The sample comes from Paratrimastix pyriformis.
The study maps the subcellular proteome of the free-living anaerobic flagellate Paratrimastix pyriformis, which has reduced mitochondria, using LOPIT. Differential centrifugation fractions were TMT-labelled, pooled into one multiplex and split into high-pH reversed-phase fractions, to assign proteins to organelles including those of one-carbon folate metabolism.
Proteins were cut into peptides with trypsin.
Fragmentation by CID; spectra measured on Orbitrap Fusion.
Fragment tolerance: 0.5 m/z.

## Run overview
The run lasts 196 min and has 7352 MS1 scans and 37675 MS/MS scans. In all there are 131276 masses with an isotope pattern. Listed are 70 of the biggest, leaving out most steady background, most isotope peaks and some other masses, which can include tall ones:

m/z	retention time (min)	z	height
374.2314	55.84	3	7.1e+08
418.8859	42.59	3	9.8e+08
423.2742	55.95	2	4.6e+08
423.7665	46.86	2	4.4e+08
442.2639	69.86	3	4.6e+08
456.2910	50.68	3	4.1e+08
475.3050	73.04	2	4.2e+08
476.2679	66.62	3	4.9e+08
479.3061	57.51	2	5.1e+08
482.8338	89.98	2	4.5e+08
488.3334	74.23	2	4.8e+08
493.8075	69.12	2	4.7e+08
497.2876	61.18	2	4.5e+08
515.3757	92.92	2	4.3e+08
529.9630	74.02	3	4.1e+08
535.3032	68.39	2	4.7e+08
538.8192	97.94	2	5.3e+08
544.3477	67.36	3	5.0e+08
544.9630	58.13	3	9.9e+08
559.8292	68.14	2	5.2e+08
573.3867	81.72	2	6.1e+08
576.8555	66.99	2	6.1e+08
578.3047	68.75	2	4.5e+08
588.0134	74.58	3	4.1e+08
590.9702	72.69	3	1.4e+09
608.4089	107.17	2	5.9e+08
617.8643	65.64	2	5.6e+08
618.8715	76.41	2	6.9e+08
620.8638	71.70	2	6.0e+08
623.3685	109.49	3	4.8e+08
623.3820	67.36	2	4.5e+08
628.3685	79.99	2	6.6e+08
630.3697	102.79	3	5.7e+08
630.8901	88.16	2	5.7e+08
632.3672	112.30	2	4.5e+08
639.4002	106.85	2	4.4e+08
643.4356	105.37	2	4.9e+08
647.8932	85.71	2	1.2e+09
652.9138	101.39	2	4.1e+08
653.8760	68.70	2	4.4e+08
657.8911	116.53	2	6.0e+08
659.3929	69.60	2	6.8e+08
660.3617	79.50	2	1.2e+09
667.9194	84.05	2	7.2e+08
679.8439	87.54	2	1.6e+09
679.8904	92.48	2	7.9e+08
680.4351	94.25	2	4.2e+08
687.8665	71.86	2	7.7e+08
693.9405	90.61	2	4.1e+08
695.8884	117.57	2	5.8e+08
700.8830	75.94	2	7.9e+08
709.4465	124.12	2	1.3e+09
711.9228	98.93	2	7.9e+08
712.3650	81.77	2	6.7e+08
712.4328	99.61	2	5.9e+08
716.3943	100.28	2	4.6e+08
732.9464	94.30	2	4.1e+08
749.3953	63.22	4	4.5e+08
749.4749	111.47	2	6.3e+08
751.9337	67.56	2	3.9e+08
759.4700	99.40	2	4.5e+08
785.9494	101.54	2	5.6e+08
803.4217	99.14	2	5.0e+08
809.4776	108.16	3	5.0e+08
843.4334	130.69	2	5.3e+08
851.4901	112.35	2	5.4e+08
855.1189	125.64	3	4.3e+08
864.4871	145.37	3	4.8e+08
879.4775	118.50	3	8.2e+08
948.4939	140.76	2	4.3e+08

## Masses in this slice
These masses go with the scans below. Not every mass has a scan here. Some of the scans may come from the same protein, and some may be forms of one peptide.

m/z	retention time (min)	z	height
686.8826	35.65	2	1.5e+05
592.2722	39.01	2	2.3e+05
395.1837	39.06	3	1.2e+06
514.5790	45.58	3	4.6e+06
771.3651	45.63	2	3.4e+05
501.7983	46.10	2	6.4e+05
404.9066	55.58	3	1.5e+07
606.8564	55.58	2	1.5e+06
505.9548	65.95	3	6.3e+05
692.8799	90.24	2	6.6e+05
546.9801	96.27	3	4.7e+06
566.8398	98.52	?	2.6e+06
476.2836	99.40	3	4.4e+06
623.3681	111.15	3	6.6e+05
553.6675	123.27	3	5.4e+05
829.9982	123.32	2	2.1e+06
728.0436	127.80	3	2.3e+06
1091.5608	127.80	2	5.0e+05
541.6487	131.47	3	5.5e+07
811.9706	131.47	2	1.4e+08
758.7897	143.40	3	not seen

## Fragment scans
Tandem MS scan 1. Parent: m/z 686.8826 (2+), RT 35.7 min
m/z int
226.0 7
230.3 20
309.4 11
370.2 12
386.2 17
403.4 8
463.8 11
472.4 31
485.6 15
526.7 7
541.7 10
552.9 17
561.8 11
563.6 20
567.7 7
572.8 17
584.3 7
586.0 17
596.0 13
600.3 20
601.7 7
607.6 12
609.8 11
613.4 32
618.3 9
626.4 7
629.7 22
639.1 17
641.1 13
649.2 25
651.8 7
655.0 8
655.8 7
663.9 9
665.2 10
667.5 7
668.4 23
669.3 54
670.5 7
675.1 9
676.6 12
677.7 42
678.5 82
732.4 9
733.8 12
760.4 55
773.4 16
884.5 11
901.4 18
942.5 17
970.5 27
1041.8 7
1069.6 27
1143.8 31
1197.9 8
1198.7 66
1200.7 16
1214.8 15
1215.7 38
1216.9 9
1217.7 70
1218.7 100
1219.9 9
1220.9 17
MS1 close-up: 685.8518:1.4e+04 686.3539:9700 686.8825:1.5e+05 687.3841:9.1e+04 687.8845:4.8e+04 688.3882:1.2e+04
What each peak is: 386.2 [y3-NH3] | 403.4 [y3] | 472.4 [b2] | 600.3 [b3] | 613.4 [y5] | 677.7 [precursor-H2O++] | 732.4 [a4] | 760.4 [b4] | 773.4 [y6] | 901.4 [y7] | 942.5 [a6] | 970.5 [b6] | 1069.6 [b7] | 1198.7 [b8]
Putative IDs:
* K[TMT6plex]NQC[Carbamidomethyl]PIVER 0.80
From: 40S ribosomal protein S5-2 (PAPYR_2054, A0ABQ8UT22), if the peptide is right

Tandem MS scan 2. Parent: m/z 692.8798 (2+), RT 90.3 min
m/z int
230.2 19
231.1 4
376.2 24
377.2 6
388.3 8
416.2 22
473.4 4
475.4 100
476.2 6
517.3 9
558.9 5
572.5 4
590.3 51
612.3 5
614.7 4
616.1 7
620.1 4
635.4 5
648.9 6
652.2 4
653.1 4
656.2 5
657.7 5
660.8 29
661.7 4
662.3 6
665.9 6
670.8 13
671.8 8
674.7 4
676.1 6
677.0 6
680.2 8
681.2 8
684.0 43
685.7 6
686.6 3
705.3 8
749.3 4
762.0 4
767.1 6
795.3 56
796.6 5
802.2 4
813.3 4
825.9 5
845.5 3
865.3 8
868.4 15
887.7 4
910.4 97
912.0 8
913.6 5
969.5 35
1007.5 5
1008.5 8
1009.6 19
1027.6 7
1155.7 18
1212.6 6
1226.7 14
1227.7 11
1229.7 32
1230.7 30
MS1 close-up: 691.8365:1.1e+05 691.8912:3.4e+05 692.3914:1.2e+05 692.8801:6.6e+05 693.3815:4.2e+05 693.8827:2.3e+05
What each peak is: 376.2 [y1] | 377.2 [y1 M+1] | 388.3 [a1] | 416.2 [b1] | 475.4 [y2] | 476.2 [y2 M+1] | 517.3 [b2] | 590.3 [y3] | 662.3 [b3-H2O] | 680.2 [b3] | 684.0 [precursor-H2O++] | 705.3 [y4] | 795.3 [b4] | 868.4 [y5] | 910.4 [b5] | 969.5 [y6] | 1009.6 [b6]
Putative IDs:
* [TMT6plex]-WTYDDVK[TMT6plex] 0.99
From: 40S ribosomal protein S5-2 (PAPYR_2054, A0ABQ8UT22)

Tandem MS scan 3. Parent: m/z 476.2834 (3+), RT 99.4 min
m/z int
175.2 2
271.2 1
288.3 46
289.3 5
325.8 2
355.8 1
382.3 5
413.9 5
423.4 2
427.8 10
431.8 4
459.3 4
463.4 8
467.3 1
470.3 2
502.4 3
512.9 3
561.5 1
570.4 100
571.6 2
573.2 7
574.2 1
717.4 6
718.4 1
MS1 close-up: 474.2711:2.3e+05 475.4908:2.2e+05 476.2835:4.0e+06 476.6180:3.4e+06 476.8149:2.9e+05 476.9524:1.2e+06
What each peak is: 175.2 [y1] | 288.3 [y2] | 427.8 [b5++] | 463.4 [b6++] | 502.4 [y4] | 512.9 [b7++] | 570.4 [b3 or b8++] | 573.2 [y5] | 574.2 [y5 M+1] | 717.4 [b4] | 718.4 [b4 M+1]
Putative IDs:
* [TMT6plex]-LINFHAVDIR 0.99
From: Adaptor protein complex 4 (AP-4) (PAPYR_6594, A0ABQ8UIN5)

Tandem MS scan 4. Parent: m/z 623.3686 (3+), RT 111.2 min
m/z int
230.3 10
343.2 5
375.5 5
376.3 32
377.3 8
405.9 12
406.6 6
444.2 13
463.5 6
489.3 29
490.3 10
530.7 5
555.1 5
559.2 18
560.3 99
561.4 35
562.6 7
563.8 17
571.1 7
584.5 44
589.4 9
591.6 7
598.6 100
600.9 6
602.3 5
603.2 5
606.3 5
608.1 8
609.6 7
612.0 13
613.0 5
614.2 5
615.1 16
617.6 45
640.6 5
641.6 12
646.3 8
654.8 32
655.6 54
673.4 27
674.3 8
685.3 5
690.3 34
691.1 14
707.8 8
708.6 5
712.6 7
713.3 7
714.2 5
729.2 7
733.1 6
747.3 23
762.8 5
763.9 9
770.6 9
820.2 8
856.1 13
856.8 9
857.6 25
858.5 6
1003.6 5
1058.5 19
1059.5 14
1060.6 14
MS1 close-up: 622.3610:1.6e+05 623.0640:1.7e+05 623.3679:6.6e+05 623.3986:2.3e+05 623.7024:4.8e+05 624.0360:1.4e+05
What each peak is: 376.3 [y1] | 377.3 [y1 M+1] | 405.9 [y5++] | 444.2 [b2] | 489.3 [y2] | 490.3 [y2 M+1] | 559.2 [b3] | 560.3 [y3] | 561.4 [y3 M+1] | 589.4 [b9-H2O++] | 598.6 [b9++] | 617.6 [precursor-H2O+++] | 654.8 [b10++] | 655.6 [y10++] | 673.4 [y4] | 674.3 [y4 M+1] | 690.3 [b11++] | 729.2 [b5] | 747.3 [b12++] | 770.6 [y12++] | 1058.5 [b8] | 1059.5 [b8 M+1]
Putative IDs:
* [TMT6plex]-VDDIGLTDHIALK[TMT6plex] 0.99
From: 40S ribosomal protein S5-2 (PAPYR_2054, A0ABQ8UT22)

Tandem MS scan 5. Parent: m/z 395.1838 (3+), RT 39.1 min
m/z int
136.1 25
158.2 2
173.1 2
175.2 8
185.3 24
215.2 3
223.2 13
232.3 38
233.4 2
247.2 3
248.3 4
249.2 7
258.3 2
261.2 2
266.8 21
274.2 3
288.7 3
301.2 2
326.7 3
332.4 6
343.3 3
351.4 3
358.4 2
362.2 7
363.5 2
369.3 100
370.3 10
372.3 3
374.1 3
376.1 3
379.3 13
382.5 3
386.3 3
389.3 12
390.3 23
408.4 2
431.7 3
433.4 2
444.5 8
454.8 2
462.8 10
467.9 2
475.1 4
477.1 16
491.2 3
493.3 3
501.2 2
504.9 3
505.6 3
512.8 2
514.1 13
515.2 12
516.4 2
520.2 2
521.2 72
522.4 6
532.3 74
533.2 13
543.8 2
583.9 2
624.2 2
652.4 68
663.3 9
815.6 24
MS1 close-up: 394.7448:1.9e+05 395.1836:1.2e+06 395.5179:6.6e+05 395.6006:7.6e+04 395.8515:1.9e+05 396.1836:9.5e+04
What each peak is: 136.1 [Imm-Y] | 158.2 [y1-NH3] | 175.2 [y1] | 185.3 [y3++] | 232.3 [y2] | 266.8 [y4++] | 362.2 [a1] | 369.3 [y3] | 370.3 [y3 M+1] | 390.3 [b1] | 477.1 [b5++] | 493.3 [a2] | 521.2 [b2] | 522.4 [b2 M+1] | 532.3 [y4] | 533.2 [y4 M+1] | 652.4 [b3] | 663.3 [y5]
Putative IDs:
* [TMT6plex]-C[Carbamidomethyl]MMYHGR 0.99
From: 40S ribosomal protein S5-2 (PAPYR_2054, A0ABQ8UT22)

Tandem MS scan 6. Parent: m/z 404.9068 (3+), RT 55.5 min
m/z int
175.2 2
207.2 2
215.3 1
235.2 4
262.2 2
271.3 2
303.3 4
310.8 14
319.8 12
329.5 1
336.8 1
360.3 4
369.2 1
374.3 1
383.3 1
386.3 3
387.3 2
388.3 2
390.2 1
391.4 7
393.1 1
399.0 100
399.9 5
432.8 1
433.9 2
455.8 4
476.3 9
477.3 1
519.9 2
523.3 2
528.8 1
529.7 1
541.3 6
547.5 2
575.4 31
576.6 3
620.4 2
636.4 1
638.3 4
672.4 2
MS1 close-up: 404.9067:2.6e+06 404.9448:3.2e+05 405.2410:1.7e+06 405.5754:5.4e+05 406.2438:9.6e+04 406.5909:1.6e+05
What each peak is: 303.3 [y3] | 310.8 [y6-H2O++] | 319.8 [y6++] | 360.3 [y7-H2O++] | 399.0 [precursor-H2O+++] | 455.8 [b6++] | 476.3 [b2] | 477.3 [b2 M+1] | 523.3 [y5-H2O] | 541.3 [y5] | 575.4 [b3] | 576.6 [b3 M+1] | 620.4 [y6-H2O] | 638.3 [y6]
Putative IDs:
* [TMT6plex]-VFVPHTAGR 0.99
From: 40S ribosomal protein S5-2 (PAPYR_2054, A0ABQ8UT22)

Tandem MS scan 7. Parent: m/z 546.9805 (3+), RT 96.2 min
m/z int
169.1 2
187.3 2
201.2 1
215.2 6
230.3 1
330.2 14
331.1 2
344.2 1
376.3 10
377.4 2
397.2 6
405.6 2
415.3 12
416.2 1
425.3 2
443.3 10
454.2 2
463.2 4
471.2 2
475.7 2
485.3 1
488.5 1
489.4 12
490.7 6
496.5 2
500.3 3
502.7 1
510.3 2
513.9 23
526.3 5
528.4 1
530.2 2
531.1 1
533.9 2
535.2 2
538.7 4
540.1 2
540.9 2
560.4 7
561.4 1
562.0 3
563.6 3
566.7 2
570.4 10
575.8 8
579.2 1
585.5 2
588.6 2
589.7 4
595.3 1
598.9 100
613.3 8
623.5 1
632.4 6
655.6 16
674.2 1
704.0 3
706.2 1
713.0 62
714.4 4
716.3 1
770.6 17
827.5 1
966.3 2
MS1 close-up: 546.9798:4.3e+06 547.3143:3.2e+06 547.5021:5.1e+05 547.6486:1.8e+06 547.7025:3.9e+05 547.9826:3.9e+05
Against scan 4, this peptide measures about 229.16 Da lighter. The peaks in common include that scan's y1, y2, y3, y10++ and y12++. Moved by the same mass, divided by the ion's charge: scan 4's b2 to 215.2, b3 to 330.2, b5 to 500.3, b11++ to 575.8, b12++ to 632.4.
What each peak is: 187.3 [a2] | 215.2 [b2] | 330.2 [b3] | 376.3 [y1] | 377.4 [y1 M+1] | 415.3 [b8++ or a4] | 425.3 [b4-H2O] | 443.3 [b4] | 463.2 [y6++] | 489.4 [y2] | 500.3 [b5] | 513.9 [y7++] | 560.4 [y3] | 561.4 [y3 M+1] | 570.4 [y8++] | 575.8 [b11++] | 598.9 [y9++] | 613.3 [b6] | 632.4 [b12++] | 655.6 [y10++] | 704.0 [y11-H2O++] | 713.0 [y11++] | 714.4 [b7] | 770.6 [y12++]
Putative IDs:
* VDDIGLTDHIALK[TMT6plex] 0.99
From: 40S ribosomal protein S5-2 (PAPYR_2054, A0ABQ8UT22)

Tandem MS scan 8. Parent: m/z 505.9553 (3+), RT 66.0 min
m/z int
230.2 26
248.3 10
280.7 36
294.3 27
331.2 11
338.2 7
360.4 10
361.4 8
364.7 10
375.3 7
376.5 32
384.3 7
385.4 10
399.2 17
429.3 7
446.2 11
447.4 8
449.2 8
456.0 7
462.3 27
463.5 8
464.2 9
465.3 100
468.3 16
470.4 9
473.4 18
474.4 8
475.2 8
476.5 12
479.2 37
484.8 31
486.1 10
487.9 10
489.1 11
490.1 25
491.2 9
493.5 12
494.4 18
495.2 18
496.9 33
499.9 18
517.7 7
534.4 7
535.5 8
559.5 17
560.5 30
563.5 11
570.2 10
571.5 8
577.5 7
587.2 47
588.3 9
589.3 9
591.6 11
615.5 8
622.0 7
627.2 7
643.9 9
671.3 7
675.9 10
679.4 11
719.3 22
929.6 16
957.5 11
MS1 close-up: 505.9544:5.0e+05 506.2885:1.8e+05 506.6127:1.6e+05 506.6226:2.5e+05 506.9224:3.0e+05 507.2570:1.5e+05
What each peak is: 230.2 [b2] | 294.3 [b3++] | 360.4 [y6++] | 375.3 [y3] | 399.2 [b5++] | 429.3 [y4-NH3] | 446.2 [y4] | 465.3 [y8++] | 468.3 [y10+++] | 470.4 [b6-H2O++] | 479.2 [b6++] | 559.5 [y5 or a3] | 570.2 [b3-NH3] | 587.2 [b3] | 588.3 [b3 M+1] | 622.0 [b9++] | 643.9 [y9++] | 671.3 [b10++] | 719.3 [y6] | 929.6 [y8] | 957.5 [b6]
Putative IDs:
* NDK[TMT6plex]PIC[Carbamidomethyl]LATVR 0.99
From: Palmitoyltransferase (PAPYR_4194, A0ABQ8UQ12)

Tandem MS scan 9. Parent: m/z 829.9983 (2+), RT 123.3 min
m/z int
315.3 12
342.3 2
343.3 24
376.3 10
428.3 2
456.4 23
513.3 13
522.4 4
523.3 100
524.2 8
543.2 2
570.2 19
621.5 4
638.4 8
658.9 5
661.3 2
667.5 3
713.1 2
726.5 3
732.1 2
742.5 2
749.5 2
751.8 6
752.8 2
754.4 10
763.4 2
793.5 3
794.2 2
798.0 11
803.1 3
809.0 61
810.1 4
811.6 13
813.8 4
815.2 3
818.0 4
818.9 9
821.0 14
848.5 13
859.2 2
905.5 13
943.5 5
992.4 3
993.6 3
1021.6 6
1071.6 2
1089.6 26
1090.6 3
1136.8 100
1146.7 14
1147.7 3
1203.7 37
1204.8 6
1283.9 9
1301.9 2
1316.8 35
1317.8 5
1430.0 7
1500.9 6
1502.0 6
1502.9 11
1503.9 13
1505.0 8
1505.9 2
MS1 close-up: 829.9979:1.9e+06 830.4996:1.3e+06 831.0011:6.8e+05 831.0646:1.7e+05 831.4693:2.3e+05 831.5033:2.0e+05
What each peak is: 315.3 [a1] | 343.3 [b1] | 376.3 [y1] | 428.3 [a2] | 456.4 [b2] | 513.3 [b3] | 523.3 [y2] | 524.2 [y2 M+1] | 570.2 [b4] | 638.4 [y3] | 658.9 [y11++] | 667.5 [b5] | 726.5 [a6] | 754.4 [b6] | 793.5 [b7-H2O] | 811.6 [b7] | 821.0 [precursor-H2O++] | 848.5 [y5] | 905.5 [y6] | 1021.6 [b9] | 1071.6 [y8-H2O] | 1089.6 [y8] | 1090.6 [y8 M+1] | 1136.8 [b10] | 1146.7 [y9] | 1147.7 [y9 M+1] | 1203.7 [y10] | 1204.8 [y10 M+1] | 1283.9 [b11] | 1316.8 [y11] | 1317.8 [y11 M+1]
Putative IDs:
* [TMT6plex]-IIGGPSGPLDFK[TMT6plex] 0.99
From: Adaptor protein complex 4 (AP-4) (PAPYR_6594, A0ABQ8UIN5)

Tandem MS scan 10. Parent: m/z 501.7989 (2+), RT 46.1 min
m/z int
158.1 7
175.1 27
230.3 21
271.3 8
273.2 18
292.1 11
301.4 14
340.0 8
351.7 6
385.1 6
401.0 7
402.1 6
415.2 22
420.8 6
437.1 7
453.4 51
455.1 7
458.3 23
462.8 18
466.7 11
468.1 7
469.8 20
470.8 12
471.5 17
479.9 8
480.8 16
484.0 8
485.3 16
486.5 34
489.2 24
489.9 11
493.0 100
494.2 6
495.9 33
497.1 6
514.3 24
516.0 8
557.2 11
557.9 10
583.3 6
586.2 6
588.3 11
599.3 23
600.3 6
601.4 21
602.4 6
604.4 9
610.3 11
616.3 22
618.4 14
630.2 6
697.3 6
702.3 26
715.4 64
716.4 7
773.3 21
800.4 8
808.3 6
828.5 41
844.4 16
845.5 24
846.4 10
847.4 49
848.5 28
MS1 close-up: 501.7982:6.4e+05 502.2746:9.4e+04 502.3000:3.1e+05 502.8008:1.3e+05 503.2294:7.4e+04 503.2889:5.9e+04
What each peak is: 158.1 [y1-NH3] | 175.1 [y1] | 273.2 [a1] | 351.7 [y6++] | 385.1 [y3-NH3] | 415.2 [b2] | 489.2 [y4] | 493.0 [precursor-H2O++] | 514.3 [b3] | 583.3 [b4-H2O] | 588.3 [y5] | 601.4 [b4] | 602.4 [b4 M+1] | 697.3 [b5-H2O] | 702.3 [y6] | 715.4 [b5] | 716.4 [b5 M+1] | 800.4 [a6] | 828.5 [b6]
Putative IDs:
* [TMT6plex]-ANVSNLR 0.99
From: Palmitoyltransferase (PAPYR_4194, A0ABQ8UQ12)

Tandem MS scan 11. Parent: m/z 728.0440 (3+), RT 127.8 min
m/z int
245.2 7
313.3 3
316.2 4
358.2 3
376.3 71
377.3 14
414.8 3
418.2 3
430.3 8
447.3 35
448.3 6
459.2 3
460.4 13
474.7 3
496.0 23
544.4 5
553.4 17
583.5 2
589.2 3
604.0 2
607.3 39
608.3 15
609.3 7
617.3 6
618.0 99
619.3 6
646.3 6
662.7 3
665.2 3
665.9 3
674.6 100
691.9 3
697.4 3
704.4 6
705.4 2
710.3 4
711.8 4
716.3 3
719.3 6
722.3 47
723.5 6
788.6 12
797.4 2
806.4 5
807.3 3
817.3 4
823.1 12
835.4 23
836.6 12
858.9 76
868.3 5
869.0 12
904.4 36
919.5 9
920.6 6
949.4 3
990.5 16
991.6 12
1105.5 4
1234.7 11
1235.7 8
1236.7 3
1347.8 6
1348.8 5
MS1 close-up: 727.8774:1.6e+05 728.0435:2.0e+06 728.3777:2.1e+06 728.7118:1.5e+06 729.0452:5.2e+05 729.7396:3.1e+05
What each peak is: 358.2 [y1-H2O] | 376.3 [y1] | 377.3 [y1 M+1] | 418.2 [y5++] | 430.3 [b2] | 447.3 [y2] | 448.3 [y2 M+1] | 460.4 [b6++] | 496.0 [b7++] | 553.4 [b8++] | 607.3 [y3] | 608.3 [y3 M+1] | 618.0 [b9++] | 646.3 [b4] | 674.6 [b10++] | 704.4 [y4-H2O] | 722.3 [y4] | 723.5 [y4 M+1] | 788.6 [b12++] | 806.4 [b5] | 807.3 [b5 M+1] | 835.4 [y5] | 904.4 [b14++] | 919.5 [b6] | 920.6 [b6 M+1] | 990.5 [b7] | 991.6 [b7 M+1] | 1105.5 [b8] | 1234.7 [b9] | 1235.7 [b9 M+1] | 1347.8 [b10] | 1348.8 [b10 M+1]
Putative IDs:
* [TMT6plex]-TVSEC[Carbamidomethyl]LADELIN[Deamidated]C[Carbamidomethyl]AK[TMT6plex] 0.99
From: 40S ribosomal protein S5-2 (PAPYR_2054, A0ABQ8UT22)

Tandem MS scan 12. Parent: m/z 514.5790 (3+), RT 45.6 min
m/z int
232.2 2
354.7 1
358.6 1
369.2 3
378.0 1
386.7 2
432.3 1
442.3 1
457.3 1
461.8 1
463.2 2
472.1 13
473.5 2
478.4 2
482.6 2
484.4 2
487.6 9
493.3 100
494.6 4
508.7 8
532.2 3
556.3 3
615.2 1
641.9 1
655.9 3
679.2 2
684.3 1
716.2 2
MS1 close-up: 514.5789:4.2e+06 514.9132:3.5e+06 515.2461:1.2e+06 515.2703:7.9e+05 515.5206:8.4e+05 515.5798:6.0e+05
Compared with scan 5, this peptide measures about 358.19 Da heavier. The peaks in common include scan 5's y2, y3 and y4. Shifted by that mass, divided by the ion's charge: that scan's b5++ to 655.9 (b8++ here).
What each peak is: 232.2 [y2] | 369.2 [y3] | 493.3 [y7++] | 508.7 [precursor-H2O+++] | 532.2 [y4] | 556.3 [b3] | 655.9 [b8++] | 679.2 [y5]
Putative IDs:
* [TMT6plex]-LVNC[Carbamidomethyl]M[Oxidation]M[Oxidation]YHGR 0.99
From: 40S ribosomal protein S5-2 (PAPYR_2054, A0ABQ8UT22)

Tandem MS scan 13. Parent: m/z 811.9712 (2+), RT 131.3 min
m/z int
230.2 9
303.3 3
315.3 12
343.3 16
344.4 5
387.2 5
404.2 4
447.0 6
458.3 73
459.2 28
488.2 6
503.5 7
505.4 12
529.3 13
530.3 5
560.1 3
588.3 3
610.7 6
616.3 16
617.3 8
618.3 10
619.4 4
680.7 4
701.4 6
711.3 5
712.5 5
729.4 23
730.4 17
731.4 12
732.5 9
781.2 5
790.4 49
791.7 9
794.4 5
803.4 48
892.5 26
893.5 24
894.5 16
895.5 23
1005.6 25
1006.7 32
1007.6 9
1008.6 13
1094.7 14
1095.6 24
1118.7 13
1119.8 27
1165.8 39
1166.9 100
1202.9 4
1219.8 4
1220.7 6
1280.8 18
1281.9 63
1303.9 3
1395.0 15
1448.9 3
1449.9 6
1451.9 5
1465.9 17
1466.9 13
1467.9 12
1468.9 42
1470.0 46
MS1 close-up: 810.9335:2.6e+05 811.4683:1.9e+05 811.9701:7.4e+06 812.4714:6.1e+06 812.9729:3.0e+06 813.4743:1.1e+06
What each peak is: 303.3 [y3] | 315.3 [a1] | 343.3 [b1] | 387.2 [y4-NH3] | 404.2 [y4] | 458.3 [b2] | 459.2 [b2 M+1] | 488.2 [y5-NH3] | 505.4 [y5] | 529.3 [b3] | 530.3 [b3 M+1] | 588.3 [a4] | 616.3 [b4] | 617.3 [b4 M+1] | 618.3 [y6] | 619.4 [y6 M+1] | 701.4 [a5] | 711.3 [b5-H2O] | 729.4 [b5] | 731.4 [y7] | 803.4 [precursor-H2O++] | 892.5 [b6] | 1005.6 [b7] | 1007.6 [y9] | 1094.7 [y10] | 1118.7 [b8] | 1165.8 [y11] | 1219.8 [b9] | 1280.8 [y12] | 1448.9 [b12]
Putative IDs:
* [TMT6plex]-IDASLYLITTGAR 0.99
From: 40S ribosomal protein S5-2 (PAPYR_2054, A0ABQ8UT22)

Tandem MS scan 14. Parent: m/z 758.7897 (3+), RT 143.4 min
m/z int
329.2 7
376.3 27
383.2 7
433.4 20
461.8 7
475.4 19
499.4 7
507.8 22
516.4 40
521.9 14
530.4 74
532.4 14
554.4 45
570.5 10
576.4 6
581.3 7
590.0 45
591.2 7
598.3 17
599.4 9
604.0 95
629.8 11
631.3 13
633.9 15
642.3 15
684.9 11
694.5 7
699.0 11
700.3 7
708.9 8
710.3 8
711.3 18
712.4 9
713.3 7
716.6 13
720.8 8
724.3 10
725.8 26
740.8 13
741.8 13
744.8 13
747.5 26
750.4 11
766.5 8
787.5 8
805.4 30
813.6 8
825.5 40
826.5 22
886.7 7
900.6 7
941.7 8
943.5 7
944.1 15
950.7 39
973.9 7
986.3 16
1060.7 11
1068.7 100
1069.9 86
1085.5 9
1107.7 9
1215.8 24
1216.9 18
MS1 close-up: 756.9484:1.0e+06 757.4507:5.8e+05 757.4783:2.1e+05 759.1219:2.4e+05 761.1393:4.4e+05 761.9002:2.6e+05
What each peak is: 329.2 [b1] | 461.8 [b7++] | 499.4 [b3] | 530.4 [b8++] | 598.3 [b4] | 599.4 [b4 M+1] | 604.0 [b9++] | 725.8 [y13++] | 744.8 [b12++] | 787.5 [y7] | 825.5 [b6] | 826.5 [b6 M+1] | 900.6 [y8] | 943.5 [b16++] | 973.9 [y18++] | 1068.7 [y10] | 1069.9 [y10 M+1] | 1215.8 [y11] | 1216.9 [y11 M+1]
Putative IDs:
* [TMT6plex]-VVAVINPHFPALGELVLTR 0.99
From: Palmitoyltransferase (PAPYR_4194, A0ABQ8UQ12)

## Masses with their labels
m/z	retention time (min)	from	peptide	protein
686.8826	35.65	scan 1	K[TMT6plex]NQC[Carbamidomethyl]PIVER (uncertain)	40S ribosomal protein S5-2 (A0ABQ8UT22), if the peptide is right
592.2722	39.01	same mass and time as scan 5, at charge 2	[TMT6plex]-C[Carbamidomethyl]MMYHGR	40S ribosomal protein S5-2 (A0ABQ8UT22)
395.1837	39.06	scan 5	[TMT6plex]-C[Carbamidomethyl]MMYHGR	40S ribosomal protein S5-2 (A0ABQ8UT22)
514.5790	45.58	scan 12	[TMT6plex]-LVNC[Carbamidomethyl]M[Oxidation]M[Oxidation]YHGR	40S ribosomal protein S5-2 (A0ABQ8UT22)
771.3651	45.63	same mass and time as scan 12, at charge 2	[TMT6plex]-LVNC[Carbamidomethyl]M[Oxidation]M[Oxidation]YHGR	40S ribosomal protein S5-2 (A0ABQ8UT22)
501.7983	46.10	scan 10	[TMT6plex]-ANVSNLR	Palmitoyltransferase (A0ABQ8UQ12)
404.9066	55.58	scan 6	[TMT6plex]-VFVPHTAGR	40S ribosomal protein S5-2 (A0ABQ8UT22)
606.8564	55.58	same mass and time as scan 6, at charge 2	[TMT6plex]-VFVPHTAGR	40S ribosomal protein S5-2 (A0ABQ8UT22)
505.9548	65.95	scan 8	NDK[TMT6plex]PIC[Carbamidomethyl]LATVR	Palmitoyltransferase (A0ABQ8UQ12)
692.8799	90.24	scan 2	[TMT6plex]-WTYDDVK[TMT6plex]	40S ribosomal protein S5-2 (A0ABQ8UT22)
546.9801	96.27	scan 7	VDDIGLTDHIALK[TMT6plex]	40S ribosomal protein S5-2 (A0ABQ8UT22)
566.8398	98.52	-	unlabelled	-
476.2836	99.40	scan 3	[TMT6plex]-LINFHAVDIR	Adaptor protein complex 4 (AP-4) (A0ABQ8UIN5)
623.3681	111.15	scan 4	[TMT6plex]-VDDIGLTDHIALK[TMT6plex]	40S ribosomal protein S5-2 (A0ABQ8UT22)
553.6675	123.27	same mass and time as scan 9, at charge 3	[TMT6plex]-IIGGPSGPLDFK[TMT6plex]	Adaptor protein complex 4 (AP-4) (A0ABQ8UIN5)
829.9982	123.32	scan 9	[TMT6plex]-IIGGPSGPLDFK[TMT6plex]	Adaptor protein complex 4 (AP-4) (A0ABQ8UIN5)
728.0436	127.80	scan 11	[TMT6plex]-TVSEC[Carbamidomethyl]LADELIN[Deamidated]C[Carbamidomethyl]AK[TMT6plex]	40S ribosomal protein S5-2 (A0ABQ8UT22)
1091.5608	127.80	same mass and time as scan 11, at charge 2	[TMT6plex]-TVSEC[Carbamidomethyl]LADELIN[Deamidated]C[Carbamidomethyl]AK[TMT6plex]	40S ribosomal protein S5-2 (A0ABQ8UT22)
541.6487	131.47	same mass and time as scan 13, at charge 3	[TMT6plex]-IDASLYLITTGAR	40S ribosomal protein S5-2 (A0ABQ8UT22)
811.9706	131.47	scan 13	[TMT6plex]-IDASLYLITTGAR	40S ribosomal protein S5-2 (A0ABQ8UT22)
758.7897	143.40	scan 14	[TMT6plex]-VVAVINPHFPALGELVLTR	Palmitoyltransferase (A0ABQ8UQ12)

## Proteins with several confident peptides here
- Scans 2, 4, 5, 6, 7, 11, 12 and 13: 7 peptides of 40S ribosomal protein S5-2 (PAPYR_2054, A0ABQ8UT22). These scans cover residues 13-32, 36-44, 61-70, 136-148 and 157-171 of its 193 residues. Scan 1 may belong here too.
- Scans 3 and 9: 2 peptides of Adaptor protein complex 4 (AP-4) (PAPYR_6594, A0ABQ8UIN5). These scans cover residues 554-563 and 586-597 of its 618 residues.
- Scans 8, 10 and 14: 3 peptides of Palmitoyltransferase (PAPYR_4194, A0ABQ8UQ12). These scans cover residues 476-482, 521-539 and 551-561 of its 724 residues.